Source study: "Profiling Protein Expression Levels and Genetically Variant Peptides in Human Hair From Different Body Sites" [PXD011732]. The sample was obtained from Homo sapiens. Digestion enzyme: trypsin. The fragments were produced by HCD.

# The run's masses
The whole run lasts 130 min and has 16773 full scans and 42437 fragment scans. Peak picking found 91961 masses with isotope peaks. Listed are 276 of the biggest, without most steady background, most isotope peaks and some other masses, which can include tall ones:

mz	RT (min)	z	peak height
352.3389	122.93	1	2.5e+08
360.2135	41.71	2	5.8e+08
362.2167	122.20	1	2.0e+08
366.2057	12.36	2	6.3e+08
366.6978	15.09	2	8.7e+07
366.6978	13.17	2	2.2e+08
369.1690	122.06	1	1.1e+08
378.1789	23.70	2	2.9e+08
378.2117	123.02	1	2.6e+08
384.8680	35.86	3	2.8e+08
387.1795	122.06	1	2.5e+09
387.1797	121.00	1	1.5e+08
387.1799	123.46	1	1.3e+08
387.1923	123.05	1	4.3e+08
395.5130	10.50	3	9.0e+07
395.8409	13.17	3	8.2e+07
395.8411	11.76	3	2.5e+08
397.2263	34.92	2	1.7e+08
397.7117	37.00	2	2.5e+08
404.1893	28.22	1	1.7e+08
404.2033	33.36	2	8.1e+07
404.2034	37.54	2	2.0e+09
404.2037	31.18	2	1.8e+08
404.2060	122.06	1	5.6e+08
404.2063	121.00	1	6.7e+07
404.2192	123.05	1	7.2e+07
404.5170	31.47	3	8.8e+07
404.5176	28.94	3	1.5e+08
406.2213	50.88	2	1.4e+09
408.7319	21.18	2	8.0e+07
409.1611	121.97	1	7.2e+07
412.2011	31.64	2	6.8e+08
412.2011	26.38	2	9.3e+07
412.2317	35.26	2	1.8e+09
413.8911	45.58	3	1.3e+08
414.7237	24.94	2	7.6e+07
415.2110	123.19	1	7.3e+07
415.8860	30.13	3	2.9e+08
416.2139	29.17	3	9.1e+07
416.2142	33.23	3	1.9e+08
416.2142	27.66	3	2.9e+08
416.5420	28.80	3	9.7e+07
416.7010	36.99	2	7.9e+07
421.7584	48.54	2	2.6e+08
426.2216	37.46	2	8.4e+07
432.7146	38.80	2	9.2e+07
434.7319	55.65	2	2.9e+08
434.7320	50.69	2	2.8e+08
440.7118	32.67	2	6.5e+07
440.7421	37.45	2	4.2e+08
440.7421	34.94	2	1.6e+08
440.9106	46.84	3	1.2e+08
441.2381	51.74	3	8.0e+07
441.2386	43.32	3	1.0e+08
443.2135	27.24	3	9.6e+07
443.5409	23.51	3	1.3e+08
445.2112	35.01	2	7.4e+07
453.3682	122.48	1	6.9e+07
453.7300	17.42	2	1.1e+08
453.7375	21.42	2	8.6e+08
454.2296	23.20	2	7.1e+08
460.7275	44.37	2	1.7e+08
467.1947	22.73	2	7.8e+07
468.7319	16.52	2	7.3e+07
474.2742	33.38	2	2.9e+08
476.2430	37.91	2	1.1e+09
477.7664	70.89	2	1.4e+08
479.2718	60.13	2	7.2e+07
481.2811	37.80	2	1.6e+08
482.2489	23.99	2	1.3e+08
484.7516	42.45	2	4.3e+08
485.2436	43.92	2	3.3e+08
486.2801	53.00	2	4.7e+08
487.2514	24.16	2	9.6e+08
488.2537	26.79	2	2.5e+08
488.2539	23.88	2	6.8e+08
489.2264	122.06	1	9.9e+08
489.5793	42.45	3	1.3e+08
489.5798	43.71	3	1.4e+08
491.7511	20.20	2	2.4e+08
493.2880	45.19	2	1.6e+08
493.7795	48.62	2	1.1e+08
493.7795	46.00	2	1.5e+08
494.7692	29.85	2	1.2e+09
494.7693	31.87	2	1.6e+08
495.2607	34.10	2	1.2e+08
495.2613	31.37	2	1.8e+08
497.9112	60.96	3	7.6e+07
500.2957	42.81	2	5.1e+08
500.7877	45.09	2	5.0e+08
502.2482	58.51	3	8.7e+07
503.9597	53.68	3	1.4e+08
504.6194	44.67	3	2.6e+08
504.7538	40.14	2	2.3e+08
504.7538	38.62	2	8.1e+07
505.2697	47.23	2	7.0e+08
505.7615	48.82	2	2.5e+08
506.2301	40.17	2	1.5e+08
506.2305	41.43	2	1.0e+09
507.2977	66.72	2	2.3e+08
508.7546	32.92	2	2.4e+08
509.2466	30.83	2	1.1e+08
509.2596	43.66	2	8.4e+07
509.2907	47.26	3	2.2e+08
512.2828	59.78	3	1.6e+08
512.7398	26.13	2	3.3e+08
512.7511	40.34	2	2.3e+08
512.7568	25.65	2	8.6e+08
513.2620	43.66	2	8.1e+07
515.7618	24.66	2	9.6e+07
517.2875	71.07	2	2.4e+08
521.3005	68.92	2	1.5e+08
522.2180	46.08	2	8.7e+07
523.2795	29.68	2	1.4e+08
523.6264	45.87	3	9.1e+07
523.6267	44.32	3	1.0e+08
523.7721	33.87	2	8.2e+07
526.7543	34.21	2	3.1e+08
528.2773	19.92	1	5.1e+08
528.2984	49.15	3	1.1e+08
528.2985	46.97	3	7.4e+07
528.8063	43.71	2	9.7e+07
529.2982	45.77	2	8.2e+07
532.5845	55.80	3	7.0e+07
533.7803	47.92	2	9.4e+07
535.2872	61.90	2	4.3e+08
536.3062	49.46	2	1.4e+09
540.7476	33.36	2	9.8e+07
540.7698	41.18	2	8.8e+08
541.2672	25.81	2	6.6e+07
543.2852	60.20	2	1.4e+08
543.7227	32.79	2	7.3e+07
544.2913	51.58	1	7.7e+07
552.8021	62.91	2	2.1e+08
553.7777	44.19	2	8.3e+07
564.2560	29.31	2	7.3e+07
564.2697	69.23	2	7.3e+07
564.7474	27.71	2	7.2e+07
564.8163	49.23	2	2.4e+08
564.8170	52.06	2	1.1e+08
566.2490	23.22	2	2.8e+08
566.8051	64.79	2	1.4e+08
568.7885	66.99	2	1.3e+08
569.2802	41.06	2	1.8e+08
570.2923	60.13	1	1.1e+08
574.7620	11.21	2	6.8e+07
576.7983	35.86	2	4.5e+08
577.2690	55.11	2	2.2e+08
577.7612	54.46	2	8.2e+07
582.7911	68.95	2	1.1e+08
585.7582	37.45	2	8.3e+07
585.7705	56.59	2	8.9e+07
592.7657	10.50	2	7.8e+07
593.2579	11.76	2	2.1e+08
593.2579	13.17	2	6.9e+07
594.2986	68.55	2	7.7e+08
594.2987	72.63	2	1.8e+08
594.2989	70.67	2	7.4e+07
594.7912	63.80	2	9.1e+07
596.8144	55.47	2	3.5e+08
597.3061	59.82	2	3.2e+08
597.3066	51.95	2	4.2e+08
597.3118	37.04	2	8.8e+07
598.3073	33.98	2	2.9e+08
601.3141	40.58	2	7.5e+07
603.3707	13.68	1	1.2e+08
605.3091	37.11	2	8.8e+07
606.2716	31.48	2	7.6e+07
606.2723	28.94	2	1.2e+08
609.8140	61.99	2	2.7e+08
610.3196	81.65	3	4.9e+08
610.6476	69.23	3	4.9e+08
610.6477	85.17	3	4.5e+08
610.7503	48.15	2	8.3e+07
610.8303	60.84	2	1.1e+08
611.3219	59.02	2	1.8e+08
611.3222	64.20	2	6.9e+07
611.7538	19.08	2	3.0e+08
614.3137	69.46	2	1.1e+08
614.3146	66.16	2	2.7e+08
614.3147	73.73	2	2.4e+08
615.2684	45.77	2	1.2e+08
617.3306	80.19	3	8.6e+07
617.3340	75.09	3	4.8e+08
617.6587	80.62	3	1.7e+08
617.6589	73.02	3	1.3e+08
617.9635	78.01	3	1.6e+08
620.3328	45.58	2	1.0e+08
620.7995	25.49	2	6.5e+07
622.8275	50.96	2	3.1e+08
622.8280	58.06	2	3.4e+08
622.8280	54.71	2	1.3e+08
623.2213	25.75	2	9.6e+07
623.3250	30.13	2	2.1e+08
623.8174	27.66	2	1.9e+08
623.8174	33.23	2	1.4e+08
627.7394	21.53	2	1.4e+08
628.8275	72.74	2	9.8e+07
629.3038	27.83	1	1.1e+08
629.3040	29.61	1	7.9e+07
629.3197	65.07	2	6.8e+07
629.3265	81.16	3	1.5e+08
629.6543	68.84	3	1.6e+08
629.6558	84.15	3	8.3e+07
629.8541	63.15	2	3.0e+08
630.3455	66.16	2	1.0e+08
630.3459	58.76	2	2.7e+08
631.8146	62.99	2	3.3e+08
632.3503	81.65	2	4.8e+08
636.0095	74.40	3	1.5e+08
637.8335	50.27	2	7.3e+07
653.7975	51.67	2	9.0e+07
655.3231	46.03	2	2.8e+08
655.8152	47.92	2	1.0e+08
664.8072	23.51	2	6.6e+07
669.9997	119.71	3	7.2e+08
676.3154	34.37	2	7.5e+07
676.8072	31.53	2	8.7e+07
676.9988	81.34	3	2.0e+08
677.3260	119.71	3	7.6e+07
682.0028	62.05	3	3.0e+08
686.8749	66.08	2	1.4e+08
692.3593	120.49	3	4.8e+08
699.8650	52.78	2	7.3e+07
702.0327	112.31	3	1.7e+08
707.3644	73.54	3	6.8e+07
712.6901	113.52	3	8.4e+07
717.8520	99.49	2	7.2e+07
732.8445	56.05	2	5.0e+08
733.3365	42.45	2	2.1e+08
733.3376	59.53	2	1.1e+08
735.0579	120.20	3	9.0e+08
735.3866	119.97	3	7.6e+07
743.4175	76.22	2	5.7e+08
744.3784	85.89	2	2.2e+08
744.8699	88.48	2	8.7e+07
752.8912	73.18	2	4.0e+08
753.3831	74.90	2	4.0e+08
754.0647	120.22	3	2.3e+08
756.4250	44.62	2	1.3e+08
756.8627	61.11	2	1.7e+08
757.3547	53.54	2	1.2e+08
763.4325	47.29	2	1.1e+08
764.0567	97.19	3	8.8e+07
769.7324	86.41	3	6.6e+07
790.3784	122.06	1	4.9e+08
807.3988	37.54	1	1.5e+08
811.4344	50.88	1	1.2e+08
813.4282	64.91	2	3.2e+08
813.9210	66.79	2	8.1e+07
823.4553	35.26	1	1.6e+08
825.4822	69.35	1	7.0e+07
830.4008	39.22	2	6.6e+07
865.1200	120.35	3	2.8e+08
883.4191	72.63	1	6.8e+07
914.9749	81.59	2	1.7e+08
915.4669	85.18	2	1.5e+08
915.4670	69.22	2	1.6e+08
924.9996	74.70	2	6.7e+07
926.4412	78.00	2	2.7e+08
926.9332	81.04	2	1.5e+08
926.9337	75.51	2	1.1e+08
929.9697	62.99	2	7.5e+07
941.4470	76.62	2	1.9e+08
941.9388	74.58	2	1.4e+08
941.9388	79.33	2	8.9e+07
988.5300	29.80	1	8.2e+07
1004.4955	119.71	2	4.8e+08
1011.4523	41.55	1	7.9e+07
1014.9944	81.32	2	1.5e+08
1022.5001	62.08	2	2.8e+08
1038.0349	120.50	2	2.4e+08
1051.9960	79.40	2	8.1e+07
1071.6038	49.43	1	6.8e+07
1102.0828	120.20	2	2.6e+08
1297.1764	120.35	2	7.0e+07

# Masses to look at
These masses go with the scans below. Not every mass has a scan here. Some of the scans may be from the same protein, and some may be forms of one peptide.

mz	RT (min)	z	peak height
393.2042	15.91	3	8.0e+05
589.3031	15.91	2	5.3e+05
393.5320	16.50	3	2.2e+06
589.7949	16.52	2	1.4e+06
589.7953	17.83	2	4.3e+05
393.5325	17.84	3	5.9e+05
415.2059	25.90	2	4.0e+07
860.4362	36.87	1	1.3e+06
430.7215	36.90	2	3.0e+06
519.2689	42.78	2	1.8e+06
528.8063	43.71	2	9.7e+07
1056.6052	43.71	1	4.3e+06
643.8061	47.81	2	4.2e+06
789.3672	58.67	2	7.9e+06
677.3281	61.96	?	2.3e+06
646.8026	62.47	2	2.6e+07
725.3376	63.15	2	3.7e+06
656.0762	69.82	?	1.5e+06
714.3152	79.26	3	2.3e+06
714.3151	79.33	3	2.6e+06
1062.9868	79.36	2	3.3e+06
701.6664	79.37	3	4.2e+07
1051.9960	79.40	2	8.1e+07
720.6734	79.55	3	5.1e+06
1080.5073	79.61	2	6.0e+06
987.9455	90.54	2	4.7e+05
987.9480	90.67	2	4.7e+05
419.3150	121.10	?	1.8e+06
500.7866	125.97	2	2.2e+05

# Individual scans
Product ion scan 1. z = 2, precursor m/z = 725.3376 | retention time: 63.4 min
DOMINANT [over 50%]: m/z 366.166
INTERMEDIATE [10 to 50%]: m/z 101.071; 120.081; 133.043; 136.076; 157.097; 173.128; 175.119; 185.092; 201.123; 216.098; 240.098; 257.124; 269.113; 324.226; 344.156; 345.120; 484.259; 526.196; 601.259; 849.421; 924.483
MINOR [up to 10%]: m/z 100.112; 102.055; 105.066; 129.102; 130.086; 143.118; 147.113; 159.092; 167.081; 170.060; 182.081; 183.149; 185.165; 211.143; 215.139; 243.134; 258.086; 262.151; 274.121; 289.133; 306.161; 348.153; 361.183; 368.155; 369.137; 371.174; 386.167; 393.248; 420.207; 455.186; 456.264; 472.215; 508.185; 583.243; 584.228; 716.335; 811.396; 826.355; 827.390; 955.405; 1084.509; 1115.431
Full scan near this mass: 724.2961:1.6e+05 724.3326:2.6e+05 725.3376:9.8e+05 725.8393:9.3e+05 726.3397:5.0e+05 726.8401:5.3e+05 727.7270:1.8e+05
Marked peaks:
  182.081 y1 +Y
  269.113 y2 +S
  366.166 y3 +P
  526.196 y4 +C[+57.0215]
  849.421 y7 +PLL
  216.098 b2 +SQ
  344.156 b3 +Q
  472.215 b4 +Q
  601.259 b5 +E
  811.396 b7 +PL
  924.483 b8 +L
  1084.509 b9 +C[+57.0215]
  348.153 y3-H2O
  508.185 y4-H2O
  455.186 b4-NH3
  583.243 b5-H2O
  584.228 b5-NH3
  716.335 parent-H2O++
  157.097 int. PS-CO
  167.081 int. PS-H2O
  183.149 int. PL-CO
  185.092 int. PS
  211.143 int. PL
  257.124 int. QQ
  274.121 int. LC[+57.0215]
  324.226 int. PLL
  345.120 int. C[+57.0215]PS
  368.155 int. QQE-H2O
  371.174 int. LC[+57.0215]P
  386.167 int. QQE
  484.259 int. PLLC[+57.0215]
  101.071 immonium Q
  102.055 immonium E
  133.043 immonium C(cam)
  136.076 immonium Y
Leading candidate: SQQQEPLLC[+57.0215]PSY, high
From: Keratin, type I cuticular Ha3-II (KRT33B, Q14525) (or a close relative)

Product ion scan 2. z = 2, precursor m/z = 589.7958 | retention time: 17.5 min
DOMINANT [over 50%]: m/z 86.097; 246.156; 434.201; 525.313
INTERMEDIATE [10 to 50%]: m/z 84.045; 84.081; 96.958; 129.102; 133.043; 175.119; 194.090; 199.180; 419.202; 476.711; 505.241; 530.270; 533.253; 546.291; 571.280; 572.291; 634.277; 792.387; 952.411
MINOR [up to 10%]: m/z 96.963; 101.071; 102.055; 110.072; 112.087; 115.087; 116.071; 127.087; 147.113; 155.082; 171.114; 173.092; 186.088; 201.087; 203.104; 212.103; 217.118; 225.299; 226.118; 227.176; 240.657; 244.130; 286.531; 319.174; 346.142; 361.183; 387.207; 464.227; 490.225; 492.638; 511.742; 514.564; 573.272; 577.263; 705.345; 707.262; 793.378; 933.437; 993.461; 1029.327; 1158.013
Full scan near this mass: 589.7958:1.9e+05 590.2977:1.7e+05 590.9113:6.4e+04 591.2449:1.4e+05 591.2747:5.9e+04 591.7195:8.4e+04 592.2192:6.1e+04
Marked peaks:
  175.119 y1 +R
  246.156 y2 +A
  361.183 y3 +N[+0.9840]
  490.225 y4 +E
  577.263 y5 +S
  705.345 y6 +K
  792.387 y7 +S
  952.411 y8 +C[+57.0215]
  476.711 y8++
  533.253 y9++ +L
  227.176 b2 +IL
  387.207 b3 +C[+57.0215]
  933.437 b8
  199.180 a2
  84.045 immonium E-H2O
  84.081 immonium K-NH3
  86.097 immonium L/I
  102.055 immonium E
  112.087 immonium R-NH3
  133.043 immonium C(cam)
Leading candidate: ILC[+57.0215]SKSEN[+0.9840]AR, high
From: Keratin, type I cuticular Ha3-II (KRT33B, Q14525) (or a close relative)

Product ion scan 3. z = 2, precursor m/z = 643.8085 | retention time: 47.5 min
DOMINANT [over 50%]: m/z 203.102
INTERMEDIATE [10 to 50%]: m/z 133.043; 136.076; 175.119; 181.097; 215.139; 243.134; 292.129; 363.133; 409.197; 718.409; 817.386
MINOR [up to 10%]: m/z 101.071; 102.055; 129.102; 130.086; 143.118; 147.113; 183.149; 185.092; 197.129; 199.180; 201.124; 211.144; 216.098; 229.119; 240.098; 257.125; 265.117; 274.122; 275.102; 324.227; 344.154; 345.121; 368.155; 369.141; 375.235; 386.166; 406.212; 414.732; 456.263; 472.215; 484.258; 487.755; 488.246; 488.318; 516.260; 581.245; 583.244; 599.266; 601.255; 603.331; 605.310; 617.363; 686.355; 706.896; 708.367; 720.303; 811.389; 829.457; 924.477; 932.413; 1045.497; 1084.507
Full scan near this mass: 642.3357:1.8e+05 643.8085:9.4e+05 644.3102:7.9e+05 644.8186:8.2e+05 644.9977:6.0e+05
Relative to scan 1, the neutral mass is about 163.06 Da lighter. The peaks in common include scan 1's b2, b3, b4, b5, b7, b8 and b9. Shifted by that mass: that scan's y3 to 203.102 (y2 here), y4 to 363.133 (y3 here), y7 to 686.355 (y6 here).
Marked peaks:
  203.102 y2 +PS
  363.133 y3 +C[+57.0215]
  686.355 y6 +PLL
  216.098 b2 +SQ
  344.154 b3 +Q
  472.215 b4 +Q
  601.255 b5 +E
  811.389 b7 +PL
  924.477 b8 +L
  1084.507 b9 +C[+57.0215]
  185.092 y2-H2O
  345.121 y3-H2O
  583.244 b5-H2O
  324.227 int. PLL
  368.155 int. QQE-H2O
  386.166 int. QQE
  484.258 int. PLLC[+57.0215]
  101.071 immonium Q
  102.055 immonium E
  133.043 immonium C(cam)
Leading candidate: SQQQEPLLC[+57.0215]PS, high
From: Keratin, type I cuticular Ha3-II (KRT33B, Q14525) (or a close relative)

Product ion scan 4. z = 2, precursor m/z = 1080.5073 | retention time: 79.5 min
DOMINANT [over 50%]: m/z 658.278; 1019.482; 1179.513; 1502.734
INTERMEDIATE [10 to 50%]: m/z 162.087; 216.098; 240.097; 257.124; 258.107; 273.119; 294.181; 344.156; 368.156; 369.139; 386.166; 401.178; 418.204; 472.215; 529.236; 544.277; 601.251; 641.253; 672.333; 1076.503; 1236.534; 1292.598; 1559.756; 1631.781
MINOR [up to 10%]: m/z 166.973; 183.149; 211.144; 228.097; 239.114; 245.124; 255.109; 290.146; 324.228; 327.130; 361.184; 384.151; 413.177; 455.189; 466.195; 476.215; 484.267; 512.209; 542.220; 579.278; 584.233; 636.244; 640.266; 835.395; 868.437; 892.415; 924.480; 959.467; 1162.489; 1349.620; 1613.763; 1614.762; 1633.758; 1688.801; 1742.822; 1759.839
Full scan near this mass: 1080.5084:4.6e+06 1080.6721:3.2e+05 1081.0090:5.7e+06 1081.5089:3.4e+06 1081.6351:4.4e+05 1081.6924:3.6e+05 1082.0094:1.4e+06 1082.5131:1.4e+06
Marked peaks:
  294.181 y2 +FK
  544.277 y4 +SY
  672.333 y5 +Q
  835.395 y6 +Y
  1019.482 y8 +PS
  1179.513 y9 +C[+57.0215]
  1292.598 y10 +L
  1502.734 y12 +PL
  1631.781 y13 +E
  1759.839 y14 +Q
  273.119 b2 +[+57.0215]-SQ
  401.178 b3 +Q
  529.236 b4 +Q
  658.278 b5 +E
  1162.489 y9-NH3
  1613.763 y13-H2O
  1614.762 y13-NH3
  1742.822 y14-NH3
  255.109 b2-H2O
  384.151 b3-NH3
  512.209 b4-NH3
  640.266 b5-H2O
  641.253 b5-NH3
  245.124 a2
  183.149 int. PL-CO
  211.144 int. PL
  216.098 int. QS
  240.097 int. QE-H2O
  257.124 int. QQ
  258.107 int. QE
  324.228 int. PLL
  368.156 int. QQE-H2O
  386.166 int. QQE
  466.195 int. SYQS
  476.215 int. PSYQ
  542.220 int. YQSY
Leading candidate: [+57.0215]-SQQQEPLLC[+57.0215]PSYQSYFK, medium
From: Keratin, type I cuticular Ha3-II (KRT33B, Q14525) (or a close relative), if the peptide is right

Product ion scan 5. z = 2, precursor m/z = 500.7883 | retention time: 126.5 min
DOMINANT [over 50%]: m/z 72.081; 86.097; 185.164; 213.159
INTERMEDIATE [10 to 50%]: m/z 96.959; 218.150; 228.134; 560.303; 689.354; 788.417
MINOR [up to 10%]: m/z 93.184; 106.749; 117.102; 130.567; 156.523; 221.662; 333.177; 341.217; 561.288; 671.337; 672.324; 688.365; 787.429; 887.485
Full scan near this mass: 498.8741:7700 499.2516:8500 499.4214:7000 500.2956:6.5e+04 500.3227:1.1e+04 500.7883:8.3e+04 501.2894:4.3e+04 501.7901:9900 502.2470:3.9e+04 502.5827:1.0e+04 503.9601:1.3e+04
Marked peaks:
  218.150 y2 +AK
  333.177 y3 +N[+0.9840]
  561.288 y5 +ID
  689.354 y6 +Q
  788.417 y7 +V
  887.485 y8 +V
  213.159 b2 +LV
  671.337 y6-H2O
  672.324 y6-NH3
  185.164 a2
  228.134 int. VQ
  341.217 int. VQI
  72.081 immonium V
  86.097 immonium L/I
Leading candidate: LVVQIDN[+0.9840]AK, low / LVVEIDNAK, low
From: Keratin, type I cuticular Ha3-II (KRT33B, Q14525) (or a close relative), if the peptide is right

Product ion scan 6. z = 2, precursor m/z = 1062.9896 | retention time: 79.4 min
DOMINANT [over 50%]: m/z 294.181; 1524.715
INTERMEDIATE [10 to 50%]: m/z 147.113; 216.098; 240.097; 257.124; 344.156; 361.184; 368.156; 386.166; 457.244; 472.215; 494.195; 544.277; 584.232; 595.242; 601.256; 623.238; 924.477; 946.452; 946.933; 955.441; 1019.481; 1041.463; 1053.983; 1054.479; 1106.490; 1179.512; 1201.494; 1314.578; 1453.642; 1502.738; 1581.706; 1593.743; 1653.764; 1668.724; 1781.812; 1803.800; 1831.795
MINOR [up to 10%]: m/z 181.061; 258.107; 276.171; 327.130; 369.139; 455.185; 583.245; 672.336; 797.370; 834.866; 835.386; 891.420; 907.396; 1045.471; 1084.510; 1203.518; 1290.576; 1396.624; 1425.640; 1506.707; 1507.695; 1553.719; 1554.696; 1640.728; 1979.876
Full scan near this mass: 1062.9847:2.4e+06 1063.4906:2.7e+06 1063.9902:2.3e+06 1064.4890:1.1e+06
Marked peaks: no assignments
Leading candidate: unassigned

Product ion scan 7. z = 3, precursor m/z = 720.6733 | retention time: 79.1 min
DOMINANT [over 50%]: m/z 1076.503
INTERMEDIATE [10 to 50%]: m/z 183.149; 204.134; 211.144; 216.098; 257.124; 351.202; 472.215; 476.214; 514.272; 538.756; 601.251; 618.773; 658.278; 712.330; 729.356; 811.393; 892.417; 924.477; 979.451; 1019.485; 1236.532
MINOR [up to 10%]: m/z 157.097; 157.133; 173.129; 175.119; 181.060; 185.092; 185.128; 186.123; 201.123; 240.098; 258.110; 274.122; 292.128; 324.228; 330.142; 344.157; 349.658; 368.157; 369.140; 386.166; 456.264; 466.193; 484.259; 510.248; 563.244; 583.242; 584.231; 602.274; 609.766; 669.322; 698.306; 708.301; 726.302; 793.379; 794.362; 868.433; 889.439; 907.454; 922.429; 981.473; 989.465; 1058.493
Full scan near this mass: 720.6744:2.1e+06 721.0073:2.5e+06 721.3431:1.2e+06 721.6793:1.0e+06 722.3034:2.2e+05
Marked peaks: no assignments
Leading candidate: no confident match

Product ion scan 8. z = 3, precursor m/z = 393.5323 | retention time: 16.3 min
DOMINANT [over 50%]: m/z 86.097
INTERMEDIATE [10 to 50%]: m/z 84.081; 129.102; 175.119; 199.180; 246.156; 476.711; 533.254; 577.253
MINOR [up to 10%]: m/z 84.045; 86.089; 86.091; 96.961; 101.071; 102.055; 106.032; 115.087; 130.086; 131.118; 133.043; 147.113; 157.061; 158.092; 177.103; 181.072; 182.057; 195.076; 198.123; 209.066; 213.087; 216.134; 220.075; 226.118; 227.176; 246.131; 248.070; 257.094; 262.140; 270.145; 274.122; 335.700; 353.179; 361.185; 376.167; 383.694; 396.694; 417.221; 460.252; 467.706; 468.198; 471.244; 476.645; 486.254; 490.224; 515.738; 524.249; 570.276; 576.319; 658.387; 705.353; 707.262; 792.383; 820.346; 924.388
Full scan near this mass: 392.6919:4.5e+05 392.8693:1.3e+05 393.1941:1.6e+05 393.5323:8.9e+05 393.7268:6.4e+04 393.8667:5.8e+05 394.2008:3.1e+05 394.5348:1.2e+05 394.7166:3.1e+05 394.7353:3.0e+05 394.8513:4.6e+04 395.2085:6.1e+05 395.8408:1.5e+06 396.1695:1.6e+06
The same neutral mass as scan 2, at another charge. The peaks in common include that scan's y2, y3, y4, y5, y6, y7, y8++ and y9++.
Marked peaks:
  175.119 y1 +R
  246.156 y2 +A
  361.185 y3 +N[+0.9840]
  490.224 y4 +E
  577.253 y5 +S
  705.353 y6 +K
  353.179 y6++
  792.383 y7 +S
  396.694 y7++
  476.711 y8++ +C[+57.0215]
  533.254 y9++ +L
  227.176 b2 +IL
  158.092 y1-NH3
  467.706 y8-H2O++
  468.198 y8-NH3++
  524.249 y9-H2O++
  199.180 a2
  198.123 int. SK-H2O
  216.134 int. SK
  220.075 int. C[+57.0215]S-CO
  248.070 int. C[+57.0215]S
  274.122 int. LC[+57.0215]
  376.167 int. C[+57.0215]SK
  84.045 immonium E-H2O
  84.081 immonium K-NH3
  86.097 immonium L/I
  102.055 immonium E
  133.043 immonium C(cam)
Leading candidate: ILC[+57.0215]SKSEN[+0.9840]AR, high
From: Keratin, type I cuticular Ha3-II (KRT33B, Q14525) (or a close relative)

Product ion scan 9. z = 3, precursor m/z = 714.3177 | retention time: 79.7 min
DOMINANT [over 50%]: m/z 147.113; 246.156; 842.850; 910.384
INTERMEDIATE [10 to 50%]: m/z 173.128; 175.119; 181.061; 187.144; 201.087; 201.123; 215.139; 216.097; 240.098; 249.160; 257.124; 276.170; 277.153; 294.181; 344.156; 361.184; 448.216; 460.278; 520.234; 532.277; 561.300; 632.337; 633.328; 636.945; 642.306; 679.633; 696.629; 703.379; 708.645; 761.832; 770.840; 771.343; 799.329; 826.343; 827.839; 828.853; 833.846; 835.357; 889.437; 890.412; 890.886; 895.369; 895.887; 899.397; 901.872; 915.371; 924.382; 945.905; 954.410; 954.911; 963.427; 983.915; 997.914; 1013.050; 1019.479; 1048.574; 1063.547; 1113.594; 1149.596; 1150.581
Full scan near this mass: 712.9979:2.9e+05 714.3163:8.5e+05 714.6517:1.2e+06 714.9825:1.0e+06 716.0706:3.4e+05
Marked peaks:
  147.113 y1 +K
  294.181 y2 +F
  1019.479 y8
  899.397 y14++
  963.427 y15++ +Q
  216.097 b2 +SQ
  344.156 b3 +Q
  276.170 y2-H2O
  277.153 y2-NH3
  890.886 y14-NH3++
  954.911 y15-NH3++
  708.645 parent-NH3+++
Leading candidate: SQQQEPLLC[+57.0215]PSYQSYFK plus a potassium ion in place of a proton (+37.956 Da), site not determined, very low
From: Keratin, type I cuticular Ha3-II (KRT33B, Q14525) (or a close relative), if the peptide is right

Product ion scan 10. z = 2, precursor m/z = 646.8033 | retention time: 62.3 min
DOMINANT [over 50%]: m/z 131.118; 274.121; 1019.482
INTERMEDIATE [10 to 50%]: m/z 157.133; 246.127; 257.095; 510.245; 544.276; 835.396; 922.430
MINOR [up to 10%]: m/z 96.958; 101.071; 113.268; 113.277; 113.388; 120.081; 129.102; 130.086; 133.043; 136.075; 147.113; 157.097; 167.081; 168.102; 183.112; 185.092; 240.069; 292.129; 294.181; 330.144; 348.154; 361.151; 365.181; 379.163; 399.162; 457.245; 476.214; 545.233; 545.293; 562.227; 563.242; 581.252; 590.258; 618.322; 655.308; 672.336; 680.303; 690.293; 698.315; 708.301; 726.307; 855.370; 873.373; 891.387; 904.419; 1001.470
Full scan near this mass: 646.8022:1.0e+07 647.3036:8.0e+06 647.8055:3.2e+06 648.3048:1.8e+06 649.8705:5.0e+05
Marked peaks:
  147.113 y1 +K
  294.181 y2 +F
  457.245 y3 +Y
  544.276 y4 +S
  672.336 y5 +Q
  835.396 y6 +Y
  922.430 y7 +S
  1019.482 y8 +P
  510.245 y8++
  590.258 y9++ +C[+57.0215]
  274.121 b2 +LC[+57.0215]
  129.102 y1-H2O
  130.086 y1-NH3
  655.308 y5-NH3
  904.419 y7-H2O
  1001.470 y8-H2O
  581.252 y9-H2O++
  246.127 a2
  157.097 int. PS-CO
  167.081 int. PS-H2O
  185.092 int. PS
  292.129 int. YQ
  330.144 int. PSY-H2O
  348.154 int. PSY
  361.151 int. SYQ-H2O
  379.163 int. SYQ
  476.214 int. PSYQ
  563.242 int. PSYQS
  726.307 int. PSYQSY
  101.071 immonium Q
  120.081 immonium F
  133.043 immonium C(cam)
  136.075 immonium Y
Leading candidate: LC[+57.0215]PSYQSYFK, high
From: Keratin, type I cuticular Ha3-II (KRT33B, Q14525) (or a close relative)

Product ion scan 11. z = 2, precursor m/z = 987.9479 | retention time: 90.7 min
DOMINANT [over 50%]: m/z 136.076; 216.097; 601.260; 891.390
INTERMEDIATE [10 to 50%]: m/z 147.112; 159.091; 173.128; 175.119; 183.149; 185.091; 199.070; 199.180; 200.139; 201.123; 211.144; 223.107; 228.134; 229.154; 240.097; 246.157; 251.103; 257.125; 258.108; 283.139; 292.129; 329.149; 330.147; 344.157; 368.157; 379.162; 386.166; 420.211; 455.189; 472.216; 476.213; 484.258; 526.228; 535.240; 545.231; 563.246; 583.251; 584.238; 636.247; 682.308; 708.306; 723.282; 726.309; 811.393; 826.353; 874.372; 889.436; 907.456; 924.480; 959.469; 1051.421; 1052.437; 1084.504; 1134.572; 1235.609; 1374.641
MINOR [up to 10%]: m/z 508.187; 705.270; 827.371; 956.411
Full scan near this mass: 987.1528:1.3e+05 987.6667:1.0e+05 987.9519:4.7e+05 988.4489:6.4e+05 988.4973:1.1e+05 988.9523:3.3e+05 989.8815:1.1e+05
Relative to scan 1, the neutral mass is about 525.22 Da heavier. Shared peaks include that scan's b2, b3, b4, b5, b7, b8 and b9. Moved by the same mass: that scan's y3 to 891.390 (y7 here), y4 to 1051.421 (y8 here), y7 to 1374.641 (y11 here).
Marked peaks:
  329.149 y2 +YF
  891.390 y7
  1051.421 y8 +C[+57.0215]
  1374.641 y11 +PLL
  216.097 b2 +SQ
  344.157 b3 +Q
  472.216 b4 +Q
  601.260 b5 +E
  811.393 b7 +PL
  924.480 b8 +L
  1084.504 b9 +C[+57.0215]
  526.228 y4-H2O
  199.070 b2-NH3
  455.189 b4-NH3
  583.251 b5-H2O
  907.456 b8-NH3
  368.157 int. QQE-H2O
  379.162 int. SYQ
  386.166 int. QQE
  476.213 int. PSYQ
  484.258 int. PLLC[+57.0215]
  508.187 int. C[+57.0215]PSY
  563.246 int. PSYQS
  726.309 int. PSYQSY
  136.076 immonium Y
Leading candidate: SQQQEPLLC[+57.0215]PSYQSYF, high
From: Keratin, type I cuticular Ha3-II (KRT33B, Q14525) (or a close relative)

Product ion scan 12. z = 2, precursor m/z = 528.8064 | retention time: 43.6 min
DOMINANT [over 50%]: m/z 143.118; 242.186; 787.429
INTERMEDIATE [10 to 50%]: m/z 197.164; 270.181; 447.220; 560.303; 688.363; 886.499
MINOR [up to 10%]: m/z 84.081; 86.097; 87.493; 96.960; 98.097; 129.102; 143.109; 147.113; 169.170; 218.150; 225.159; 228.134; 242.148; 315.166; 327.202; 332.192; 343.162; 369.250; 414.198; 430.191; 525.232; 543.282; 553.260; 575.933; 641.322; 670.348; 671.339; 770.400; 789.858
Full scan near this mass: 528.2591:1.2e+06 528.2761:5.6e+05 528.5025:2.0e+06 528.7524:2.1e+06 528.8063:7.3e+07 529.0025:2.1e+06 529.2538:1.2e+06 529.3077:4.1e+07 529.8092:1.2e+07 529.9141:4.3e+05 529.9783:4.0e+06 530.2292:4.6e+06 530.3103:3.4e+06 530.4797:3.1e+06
Marked peaks:
  147.113 y1 +K
  218.150 y2 +A
  332.192 y3 +N
  447.220 y4 +D
  560.303 y5 +I
  688.363 y6 +Q
  787.429 y7 +V
  886.499 y8 +V
  270.181 b2 +[+57.0215]-LV
  369.250 b3 +V
  129.102 y1-H2O
  315.166 y3-NH3
  430.191 y4-NH3
  543.282 y5-NH3
  670.348 y6-H2O
  671.339 y6-NH3
  770.400 y7-NH3
  143.118 a1
  242.186 a2
  228.134 int. VQ
  242.148 int. QI
  327.202 int. VVQ
  343.162 int. IDN
  414.198 int. IDNA
  84.081 immonium K-NH3
  86.097 immonium L/I
Leading candidate: [+57.0215]-LVVQIDNAK, fairly high
From: Keratin, type I cuticular Ha3-II (KRT33B, Q14525) (or a close relative)

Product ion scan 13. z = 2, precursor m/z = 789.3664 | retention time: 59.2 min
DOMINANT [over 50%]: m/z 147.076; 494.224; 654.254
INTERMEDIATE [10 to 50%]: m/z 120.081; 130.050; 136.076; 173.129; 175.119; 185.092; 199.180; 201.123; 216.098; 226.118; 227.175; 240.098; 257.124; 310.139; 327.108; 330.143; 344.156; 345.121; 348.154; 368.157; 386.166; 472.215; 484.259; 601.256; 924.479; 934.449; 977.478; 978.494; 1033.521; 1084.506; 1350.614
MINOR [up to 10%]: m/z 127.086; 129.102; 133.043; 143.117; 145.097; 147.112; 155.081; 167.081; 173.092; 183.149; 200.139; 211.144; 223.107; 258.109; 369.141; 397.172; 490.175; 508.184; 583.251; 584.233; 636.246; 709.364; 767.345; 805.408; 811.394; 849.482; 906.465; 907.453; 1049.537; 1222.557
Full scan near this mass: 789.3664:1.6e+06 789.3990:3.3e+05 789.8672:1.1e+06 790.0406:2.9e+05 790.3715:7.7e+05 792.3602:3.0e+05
Relative to scan 1, this peptide measures about 128.06 Da heavier. Recurring here: that scan's b2, b3, b4, b5, b7, b8 and b9. Shifted by that mass: that scan's y1 to 310.139 (y2 here), y2 to 397.172 (y3 here), y3 to 494.224 (y4 here), y4 to 654.254 (y5 here), y7 to 977.478 (y8 here).
Marked peaks:
  147.076 y1 +Q
  310.139 y2 +Y
  397.172 y3 +S
  494.224 y4 +P
  654.254 y5 +C[+57.0215]
  767.345 y6 +L
  977.478 y8 +PL
  216.098 b2 +SQ
  344.156 b3 +Q
  472.215 b4 +Q
  601.256 b5 +E
  811.394 b7 +PL
  924.479 b8 +L
  1084.506 b9 +C[+57.0215]
  130.050 y1-NH3
  636.246 y5-H2O
  583.251 b5-H2O
  584.233 b5-NH3
  906.465 b8-H2O
  907.453 b8-NH3
  167.081 int. PS-H2O
  183.149 int. PL-CO
  185.092 int. PS
  199.180 int. LL-CO
  211.144 int. PL
  227.175 int. LL
  240.098 int. QE-H2O
  257.124 int. QQ
  258.109 int. QE
  330.143 int. PSY-H2O
  345.121 int. C[+57.0215]PS
  348.154 int. PSY
  368.157 int. QQE-H2O
  386.166 int. QQE
  484.259 int. PLLC[+57.0215]
  508.184 int. C[+57.0215]PSY
  133.043 immonium C(cam)
  136.076 immonium Y
Leading candidate: SQQQEPLLC[+57.0215]PSYQ, high
From: Keratin, type I cuticular Ha3-II (KRT33B, Q14525) (or a close relative)

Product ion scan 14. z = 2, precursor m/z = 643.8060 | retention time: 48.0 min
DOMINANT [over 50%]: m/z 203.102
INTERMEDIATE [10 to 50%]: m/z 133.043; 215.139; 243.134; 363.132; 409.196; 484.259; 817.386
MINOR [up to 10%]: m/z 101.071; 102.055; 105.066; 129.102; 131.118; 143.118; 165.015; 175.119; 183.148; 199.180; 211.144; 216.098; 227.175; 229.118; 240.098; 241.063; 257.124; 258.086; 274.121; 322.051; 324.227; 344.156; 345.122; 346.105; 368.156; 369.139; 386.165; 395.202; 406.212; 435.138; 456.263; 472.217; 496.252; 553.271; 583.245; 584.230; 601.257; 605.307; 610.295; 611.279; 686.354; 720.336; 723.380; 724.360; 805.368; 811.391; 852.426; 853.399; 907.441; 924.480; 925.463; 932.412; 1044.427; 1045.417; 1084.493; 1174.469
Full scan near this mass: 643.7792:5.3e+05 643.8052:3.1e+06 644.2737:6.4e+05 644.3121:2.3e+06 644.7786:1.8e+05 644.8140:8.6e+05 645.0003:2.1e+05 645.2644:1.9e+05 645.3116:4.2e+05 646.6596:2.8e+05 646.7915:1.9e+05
Same precursor as scan 3. Recurring here: scan 3's b3, b4, b5, b7, b8, y2, y3 and y6.
Marked peaks:
  203.102 y2 +PS
  363.132 y3 +C[+57.0215]
  686.354 y6 +PLL
  216.098 b2 +SQ
  344.156 b3 +Q
  472.217 b4 +Q
  601.257 b5 +E
  811.391 b7 +PL
  924.480 b8 +L
  345.122 y3-H2O
  583.245 b5-H2O
  584.230 b5-NH3
  907.441 b8-NH3
  324.227 int. PLL
  368.156 int. QQE-H2O
  386.165 int. QQE
  484.259 int. PLLC[+57.0215]
  101.071 immonium Q
  102.055 immonium E
  133.043 immonium C(cam)
Leading candidate: SQQQEPLLC[+57.0215]PS, high
From: Keratin, type I cuticular Ha3-II (KRT33B, Q14525) (or a close relative)

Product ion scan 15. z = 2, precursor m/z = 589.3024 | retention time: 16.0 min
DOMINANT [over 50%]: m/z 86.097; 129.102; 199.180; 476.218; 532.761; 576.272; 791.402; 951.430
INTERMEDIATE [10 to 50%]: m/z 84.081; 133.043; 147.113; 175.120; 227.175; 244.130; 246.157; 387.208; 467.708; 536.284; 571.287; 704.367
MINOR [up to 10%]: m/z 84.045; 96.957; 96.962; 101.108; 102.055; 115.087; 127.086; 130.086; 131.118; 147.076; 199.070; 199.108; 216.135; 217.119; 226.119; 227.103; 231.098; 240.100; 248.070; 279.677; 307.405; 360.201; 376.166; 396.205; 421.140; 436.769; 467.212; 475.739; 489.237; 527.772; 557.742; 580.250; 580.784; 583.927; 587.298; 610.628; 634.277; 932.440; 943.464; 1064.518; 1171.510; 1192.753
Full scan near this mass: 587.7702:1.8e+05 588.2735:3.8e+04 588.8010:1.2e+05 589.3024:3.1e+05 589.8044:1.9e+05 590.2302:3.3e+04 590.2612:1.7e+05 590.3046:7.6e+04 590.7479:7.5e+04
Against scan 8, this peptide measures about 0.98 Da lighter. Shared peaks include scan 8's b2, y1 and y2. Shifted by that mass: scan 8's y3 to 360.201, y4 to 489.237, y5 to 576.272, y6 to 704.367, y7 to 791.402.
Marked peaks:
  175.120 y1 +R
  246.157 y2 +A
  360.201 y3 +N
  489.237 y4 +E
  576.272 y5 +S
  704.367 y6 +K
  791.402 y7 +S
  396.205 y7++
  951.430 y8 +C[+57.0215]
  476.218 y8++
  1064.518 y9 +L
  532.761 y9++
  227.175 b2 +IL
  387.208 b3 +C[+57.0215]
  932.440 b8
  467.212 y8-H2O++
  467.708 y8-NH3++
  199.180 a2
  580.784 parent-NH3++
  216.135 int. SK
  248.070 int. C[+57.0215]S
  376.166 int. C[+57.0215]SK
  84.045 immonium E-H2O
  84.081 immonium K-NH3
  86.097 immonium L/I
  101.108 immonium K
  102.055 immonium E
  133.043 immonium C(cam)
Leading candidate: ILC[+57.0215]SKSENAR, high
From: Keratin, type I cuticular Ha3-II (KRT33B, Q14525) (or a close relative)

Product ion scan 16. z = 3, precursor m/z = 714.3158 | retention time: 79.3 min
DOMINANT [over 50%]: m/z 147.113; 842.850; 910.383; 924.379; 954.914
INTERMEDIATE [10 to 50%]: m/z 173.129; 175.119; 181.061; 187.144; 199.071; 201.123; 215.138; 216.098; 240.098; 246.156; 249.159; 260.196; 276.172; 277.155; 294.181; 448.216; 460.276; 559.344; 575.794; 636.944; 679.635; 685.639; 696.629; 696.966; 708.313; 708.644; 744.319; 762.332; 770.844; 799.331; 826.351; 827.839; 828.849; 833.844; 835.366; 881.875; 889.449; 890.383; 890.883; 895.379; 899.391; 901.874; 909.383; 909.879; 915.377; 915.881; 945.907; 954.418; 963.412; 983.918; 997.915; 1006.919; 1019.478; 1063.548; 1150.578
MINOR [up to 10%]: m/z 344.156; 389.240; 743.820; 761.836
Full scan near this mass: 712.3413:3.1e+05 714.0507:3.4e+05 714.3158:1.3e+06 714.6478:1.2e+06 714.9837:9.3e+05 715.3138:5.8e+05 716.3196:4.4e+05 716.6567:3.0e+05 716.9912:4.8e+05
Marked peaks:
  147.113 y1 +K
  294.181 y2 +F
  1019.478 y8
  835.366 y13++
  899.391 y14++ +Q
  963.412 y15++ +Q
  216.098 b2 +SQ
  344.156 b3 +Q
  276.172 y2-H2O
  277.155 y2-NH3
  826.351 y13-H2O++
  890.383 y14-H2O++
  890.883 y14-NH3++
  954.418 y15-H2O++
  954.914 y15-NH3++
  199.071 b2-NH3
  708.313 parent-H2O+++
  708.644 parent-NH3+++
Leading candidate: SQQQEPLLC[+57.0215]PSYQSYFK with a calcium ion in place of two protons (+37.947 Da); the site is not settled, low
From: Keratin, type I cuticular Ha3-II (KRT33B, Q14525) (or a close relative), if the peptide is right

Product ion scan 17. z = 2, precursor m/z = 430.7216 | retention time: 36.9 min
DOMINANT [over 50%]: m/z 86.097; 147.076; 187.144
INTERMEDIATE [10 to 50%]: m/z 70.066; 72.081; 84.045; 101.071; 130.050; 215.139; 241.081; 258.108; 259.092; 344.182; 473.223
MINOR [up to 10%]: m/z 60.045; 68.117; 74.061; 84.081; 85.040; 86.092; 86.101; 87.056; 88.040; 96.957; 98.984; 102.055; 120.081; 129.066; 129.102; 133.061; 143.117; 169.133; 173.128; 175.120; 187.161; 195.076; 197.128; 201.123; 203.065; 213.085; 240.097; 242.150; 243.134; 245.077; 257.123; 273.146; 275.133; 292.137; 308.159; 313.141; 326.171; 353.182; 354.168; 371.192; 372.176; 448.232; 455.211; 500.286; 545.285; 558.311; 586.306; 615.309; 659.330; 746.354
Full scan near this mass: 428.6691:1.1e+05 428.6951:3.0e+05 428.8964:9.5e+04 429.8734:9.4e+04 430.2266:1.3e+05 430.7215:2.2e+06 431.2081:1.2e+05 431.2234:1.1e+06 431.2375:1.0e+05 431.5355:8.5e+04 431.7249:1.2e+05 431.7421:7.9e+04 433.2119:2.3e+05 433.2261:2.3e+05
Marked peaks:
  147.076 y1 +Q
  275.133 y2 +Q
  215.139 b2 +TI
  344.182 b3 +E
  473.223 b4 +E
  586.306 b5 +L
  129.066 y1-H2O
  130.050 y1-NH3
  257.123 y2-H2O
  258.108 y2-NH3
  371.192 y3-NH3
  197.128 b2-H2O
  326.171 b3-H2O
  455.211 b4-H2O
  74.061 a1
  187.144 a2
  558.311 a5
  241.081 int. EE-H2O
  242.150 int. LQ
  243.134 int. IE
  259.092 int. EE
  354.168 int. IEE-H2O
  372.176 int. IEE
  84.045 immonium E-H2O
  86.097 immonium L/I
  101.071 immonium Q
  102.055 immonium E
Leading candidate: TIEELQQ, high
From: Keratin, type I cuticular Ha3-II (KRT33B, Q14525) (or a close relative)

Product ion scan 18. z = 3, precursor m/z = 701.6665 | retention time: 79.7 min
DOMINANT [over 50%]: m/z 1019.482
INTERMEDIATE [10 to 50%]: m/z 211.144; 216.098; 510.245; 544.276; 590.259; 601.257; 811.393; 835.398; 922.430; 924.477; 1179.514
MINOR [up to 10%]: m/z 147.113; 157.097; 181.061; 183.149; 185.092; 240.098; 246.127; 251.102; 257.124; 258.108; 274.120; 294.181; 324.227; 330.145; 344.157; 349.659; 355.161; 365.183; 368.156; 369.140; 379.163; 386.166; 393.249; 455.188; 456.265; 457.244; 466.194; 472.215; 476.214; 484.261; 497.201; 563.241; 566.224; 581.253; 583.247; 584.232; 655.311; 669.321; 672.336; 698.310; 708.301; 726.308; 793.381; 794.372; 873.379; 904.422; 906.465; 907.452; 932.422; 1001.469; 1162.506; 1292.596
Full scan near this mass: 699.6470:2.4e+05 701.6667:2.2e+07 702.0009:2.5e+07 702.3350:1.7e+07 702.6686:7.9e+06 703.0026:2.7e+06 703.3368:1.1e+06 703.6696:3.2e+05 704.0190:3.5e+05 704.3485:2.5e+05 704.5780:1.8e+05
Compared with scan 11, this peptide measures about 128.10 Da heavier. Shared peaks include that scan's b2, b3, b4, b5, b7 and b8. Shifted by that mass: that scan's y2 to 457.244 (y3 here), y7 to 1019.482 (y8 here), y8 to 1179.514 (y9 here).
Marked peaks:
  147.113 y1 +K
  294.181 y2 +F
  457.244 y3 +Y
  544.276 y4 +S
  672.336 y5 +Q
  835.398 y6 +Y
  922.430 y7 +S
  1019.482 y8 +P
  510.245 y8++
  1179.514 y9 +C[+57.0215]
  590.259 y9++
  1292.596 y10 +L
  216.098 b2 +SQ
  344.157 b3 +Q
  472.215 b4 +Q
  601.257 b5 +E
  698.310 b6 +P
  811.393 b7 +L
  924.477 b8 +L
  655.311 y5-NH3
  904.422 y7-H2O
  1001.469 y8-H2O
  581.253 y9-H2O++
  455.188 b4-NH3
  583.247 b5-H2O
  584.232 b5-NH3
  793.381 b7-H2O
  794.372 b7-NH3
  906.465 b8-H2O
  907.452 b8-NH3
  157.097 int. PS-CO
  183.149 int. PL-CO
  185.092 int. PS
  211.144 int. PL
  240.098 int. QE-H2O
  246.127 int. LC[+57.0215]-CO
  251.102 int. SY
  257.124 int. QQ
  258.108 int. QE
  274.120 int. LC[+57.0215]
  324.227 int. PLL
  355.161 int. QEP
  368.156 int. QQE-H2O
  379.163 int. SYQ
  386.166 int. QQE
  466.194 int. SYQS
  476.214 int. PSYQ
  484.261 int. PLLC[+57.0215]
  726.308 int. PSYQSY
Leading candidate: SQQQEPLLC[+57.0215]PSYQSYFK, high
From: Keratin, type I cuticular Ha3-II (KRT33B, Q14525) (or a close relative)

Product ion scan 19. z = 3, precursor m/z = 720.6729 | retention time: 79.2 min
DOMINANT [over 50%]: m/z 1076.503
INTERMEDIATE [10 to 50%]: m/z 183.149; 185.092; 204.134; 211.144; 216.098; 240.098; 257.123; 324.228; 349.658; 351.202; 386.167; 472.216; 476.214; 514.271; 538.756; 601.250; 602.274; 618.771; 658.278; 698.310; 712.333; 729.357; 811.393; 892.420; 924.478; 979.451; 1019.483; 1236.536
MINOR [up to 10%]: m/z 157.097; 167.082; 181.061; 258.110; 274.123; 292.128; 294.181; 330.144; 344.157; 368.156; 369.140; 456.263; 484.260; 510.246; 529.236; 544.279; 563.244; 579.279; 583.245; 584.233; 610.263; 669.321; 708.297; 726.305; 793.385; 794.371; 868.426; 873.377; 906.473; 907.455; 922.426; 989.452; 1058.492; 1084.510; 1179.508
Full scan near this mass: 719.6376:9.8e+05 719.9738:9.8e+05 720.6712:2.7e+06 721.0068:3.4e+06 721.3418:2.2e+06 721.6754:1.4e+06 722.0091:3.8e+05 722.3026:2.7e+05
Marked peaks: no assignments
Leading candidate: none found

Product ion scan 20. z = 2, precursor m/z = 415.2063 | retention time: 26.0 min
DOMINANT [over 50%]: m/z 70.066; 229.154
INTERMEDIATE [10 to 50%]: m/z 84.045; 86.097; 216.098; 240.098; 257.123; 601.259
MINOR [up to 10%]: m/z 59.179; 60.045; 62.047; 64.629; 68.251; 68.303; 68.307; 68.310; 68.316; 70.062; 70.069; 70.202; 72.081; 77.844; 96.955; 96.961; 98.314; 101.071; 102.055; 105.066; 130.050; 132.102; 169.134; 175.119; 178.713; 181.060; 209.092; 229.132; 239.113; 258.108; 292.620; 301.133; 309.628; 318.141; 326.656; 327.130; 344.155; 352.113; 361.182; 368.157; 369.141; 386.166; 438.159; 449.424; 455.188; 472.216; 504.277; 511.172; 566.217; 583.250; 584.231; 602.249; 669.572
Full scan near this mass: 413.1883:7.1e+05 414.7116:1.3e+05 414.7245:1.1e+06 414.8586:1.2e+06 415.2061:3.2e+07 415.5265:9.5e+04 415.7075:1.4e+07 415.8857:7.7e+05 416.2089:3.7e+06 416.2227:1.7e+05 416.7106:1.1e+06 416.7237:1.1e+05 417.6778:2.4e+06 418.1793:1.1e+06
Compared with scan 14, this peptide measures about 457.20 Da lighter. Recurring here: that scan's b2, b3, b4 and b5. Moved by the same mass: scan 14's y6 to 229.154 (y2 here).
Marked peaks:
  132.102 y1 +L
  229.154 y2 +P
  216.098 b2 +SQ
  344.155 b3 +Q
  472.216 b4 +Q
  601.259 b5 +E
  327.130 b3-NH3
  455.188 b4-NH3
  583.250 b5-H2O
  584.231 b5-NH3
  60.045 a1
  229.132 int. QQ-CO
  240.098 int. QE-H2O
  257.123 int. QQ
  258.108 int. QE
  368.157 int. QQE-H2O
  386.166 int. QQE
  70.066 immonium P
  84.045 immonium E-H2O
  86.097 immonium L/I
  101.071 immonium Q
  102.055 immonium E
Leading candidate: SQQQEPL, fairly high
From: Keratin, type I cuticular Ha3-II (KRT33B, Q14525) (or a close relative)

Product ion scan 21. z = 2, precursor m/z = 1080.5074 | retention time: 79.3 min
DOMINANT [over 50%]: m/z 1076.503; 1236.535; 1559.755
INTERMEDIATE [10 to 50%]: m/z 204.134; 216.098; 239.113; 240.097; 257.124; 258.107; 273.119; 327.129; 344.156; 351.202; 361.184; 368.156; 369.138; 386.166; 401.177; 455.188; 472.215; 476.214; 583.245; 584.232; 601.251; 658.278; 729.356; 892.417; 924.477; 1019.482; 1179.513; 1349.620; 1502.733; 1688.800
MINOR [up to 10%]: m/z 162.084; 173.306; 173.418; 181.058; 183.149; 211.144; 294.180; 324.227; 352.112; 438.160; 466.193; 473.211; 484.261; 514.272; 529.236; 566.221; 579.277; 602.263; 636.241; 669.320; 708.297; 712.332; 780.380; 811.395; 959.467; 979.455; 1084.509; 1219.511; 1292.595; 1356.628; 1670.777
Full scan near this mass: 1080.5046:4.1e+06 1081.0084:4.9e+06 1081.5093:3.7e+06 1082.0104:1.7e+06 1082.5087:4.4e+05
Marked peaks: no assignments
Leading candidate: unknown

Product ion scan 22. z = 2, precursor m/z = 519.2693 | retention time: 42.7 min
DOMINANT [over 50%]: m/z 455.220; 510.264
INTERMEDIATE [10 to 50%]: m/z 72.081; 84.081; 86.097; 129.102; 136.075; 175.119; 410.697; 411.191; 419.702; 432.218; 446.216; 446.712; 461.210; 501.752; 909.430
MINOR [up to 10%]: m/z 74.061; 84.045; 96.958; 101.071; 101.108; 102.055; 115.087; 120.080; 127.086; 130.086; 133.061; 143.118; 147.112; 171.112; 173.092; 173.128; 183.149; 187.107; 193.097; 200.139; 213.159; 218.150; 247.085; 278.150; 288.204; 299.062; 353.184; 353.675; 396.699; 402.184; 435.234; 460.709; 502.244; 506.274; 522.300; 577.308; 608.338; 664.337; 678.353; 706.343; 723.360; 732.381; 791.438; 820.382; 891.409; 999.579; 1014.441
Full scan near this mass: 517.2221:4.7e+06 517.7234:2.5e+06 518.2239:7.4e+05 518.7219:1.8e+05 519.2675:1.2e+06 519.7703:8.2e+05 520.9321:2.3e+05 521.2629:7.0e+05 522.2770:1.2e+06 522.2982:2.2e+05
Marked peaks:
  147.112 y1 +K
  218.150 y2 +A
  213.159 b2 +LV
  706.343 b6
  820.382 b7 +N
  129.102 y1-H2O
  130.086 y1-NH3
  200.139 y2-H2O
  510.264 parent-H2O++
  72.081 immonium V
  84.045 immonium Q-NH3
  84.081 immonium K-NH3
  86.097 immonium L/I
  101.071 immonium Q
  101.108 immonium K
Leading candidate: LVVQIDNAK, carrying a calcium ion in place of two protons (+37.947 Da) at an undetermined site, very low
From: Keratin, type I cuticular Ha3-II (KRT33B, Q14525) (or a close relative), if the peptide is right

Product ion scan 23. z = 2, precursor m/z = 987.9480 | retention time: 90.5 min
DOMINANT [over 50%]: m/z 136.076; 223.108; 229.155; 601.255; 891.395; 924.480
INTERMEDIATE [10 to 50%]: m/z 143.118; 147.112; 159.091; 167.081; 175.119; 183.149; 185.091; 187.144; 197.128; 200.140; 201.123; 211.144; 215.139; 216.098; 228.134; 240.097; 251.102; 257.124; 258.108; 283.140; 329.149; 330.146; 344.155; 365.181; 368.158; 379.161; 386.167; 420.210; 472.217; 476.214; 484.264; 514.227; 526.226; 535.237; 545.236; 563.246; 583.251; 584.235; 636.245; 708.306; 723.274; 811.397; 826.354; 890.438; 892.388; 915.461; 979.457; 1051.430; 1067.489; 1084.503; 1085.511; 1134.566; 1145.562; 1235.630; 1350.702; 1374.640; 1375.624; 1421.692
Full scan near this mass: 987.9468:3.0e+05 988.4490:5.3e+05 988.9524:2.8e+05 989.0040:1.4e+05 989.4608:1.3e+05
The same precursor as scan 11 and at about the same time. Shared peaks include scan 11's b5, b7, b8, b9, y2, y7, y8 and y11.
Marked peaks:
  329.149 y2 +YF
  891.395 y7
  1051.430 y8 +C[+57.0215]
  1374.640 y11 +PLL
  216.098 b2 +SQ
  344.155 b3 +Q
  472.217 b4 +Q
  601.255 b5 +E
  811.397 b7 +PL
  924.480 b8 +L
  1084.503 b9 +C[+57.0215]
  526.226 y4-H2O
  583.251 b5-H2O
  584.235 b5-NH3
  1067.489 b9-NH3
  368.158 int. QQE-H2O
  379.161 int. SYQ
  386.167 int. QQE
  476.214 int. PSYQ
  514.227 int. QQQE
  563.246 int. PSYQS
  136.076 immonium Y
  1085.511 b9 isotope
Leading candidate: SQQQEPLLC[+57.0215]PSYQSYF, high
From: Keratin, type I cuticular Ha3-II (KRT33B, Q14525) (or a close relative)

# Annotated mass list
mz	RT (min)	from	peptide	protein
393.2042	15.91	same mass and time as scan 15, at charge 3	ILC[+57.0215]SKSENAR	KRT33B (or a close relative)
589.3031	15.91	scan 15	ILC[+57.0215]SKSENAR	KRT33B (or a close relative)
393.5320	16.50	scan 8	ILC[+57.0215]SKSEN[+0.9840]AR	KRT33B (or a close relative)
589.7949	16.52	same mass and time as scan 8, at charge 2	ILC[+57.0215]SKSEN[+0.9840]AR	KRT33B (or a close relative)
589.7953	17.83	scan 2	ILC[+57.0215]SKSEN[+0.9840]AR	KRT33B (or a close relative)
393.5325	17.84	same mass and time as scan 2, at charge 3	ILC[+57.0215]SKSEN[+0.9840]AR	KRT33B (or a close relative)
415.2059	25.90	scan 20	SQQQEPL	KRT33B (or a close relative)
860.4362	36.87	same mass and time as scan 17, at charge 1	TIEELQQ	KRT33B (or a close relative)
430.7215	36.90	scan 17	TIEELQQ	KRT33B (or a close relative)
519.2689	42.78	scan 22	LVVQIDNAK and a calcium ion in place of two protons (+37.947 Da), position not fixed by the fragments (only a guess)	KRT33B (or a close relative), if the peptide is right
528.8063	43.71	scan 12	[+57.0215]-LVVQIDNAK	KRT33B (or a close relative)
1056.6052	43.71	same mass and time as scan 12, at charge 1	[+57.0215]-LVVQIDNAK	KRT33B (or a close relative)
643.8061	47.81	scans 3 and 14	SQQQEPLLC[+57.0215]PS	KRT33B (or a close relative)
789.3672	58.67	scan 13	SQQQEPLLC[+57.0215]PSYQ	KRT33B (or a close relative)
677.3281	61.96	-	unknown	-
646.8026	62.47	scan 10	LC[+57.0215]PSYQSYFK	KRT33B (or a close relative)
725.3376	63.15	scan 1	SQQQEPLLC[+57.0215]PSY	KRT33B (or a close relative)
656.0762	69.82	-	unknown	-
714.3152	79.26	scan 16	SQQQEPLLC[+57.0215]PSYQSYFK + a calcium ion in place of two protons (+37.947 Da) (site open) (only a guess)	KRT33B (or a close relative), if the peptide is right
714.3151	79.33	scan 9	SQQQEPLLC[+57.0215]PSYQSYFK, carrying a potassium ion in place of a proton (+37.956 Da) at an undetermined site (only a guess)	KRT33B (or a close relative), if the peptide is right
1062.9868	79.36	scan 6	unknown	-
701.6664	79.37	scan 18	SQQQEPLLC[+57.0215]PSYQSYFK	KRT33B (or a close relative)
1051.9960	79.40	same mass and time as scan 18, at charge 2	SQQQEPLLC[+57.0215]PSYQSYFK	KRT33B (or a close relative)
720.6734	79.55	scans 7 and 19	unknown	-
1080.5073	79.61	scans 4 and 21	[+57.0215]-SQQQEPLLC[+57.0215]PSYQSYFK (uncertain)	KRT33B (or a close relative), if the peptide is right
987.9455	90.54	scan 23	SQQQEPLLC[+57.0215]PSYQSYF	KRT33B (or a close relative)
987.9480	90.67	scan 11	SQQQEPLLC[+57.0215]PSYQSYF	KRT33B (or a close relative)
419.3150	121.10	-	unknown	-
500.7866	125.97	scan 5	LVVQIDN[+0.9840]AK (uncertain)	KRT33B (or a close relative), if the peptide is right

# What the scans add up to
- Scans 1, 2, 3, 8, 10, 11, 12, 13, 14, 15, 17, 18, 20 and 23: 10 peptides of Keratin, type I cuticular Ha3-II (KRT33B, Q14525). These scans cover residues 92-115 and 117-135 of its 404 residues. Each could also come from a close relative. Scans 4, 5, 9, 16 and 22 may belong here too.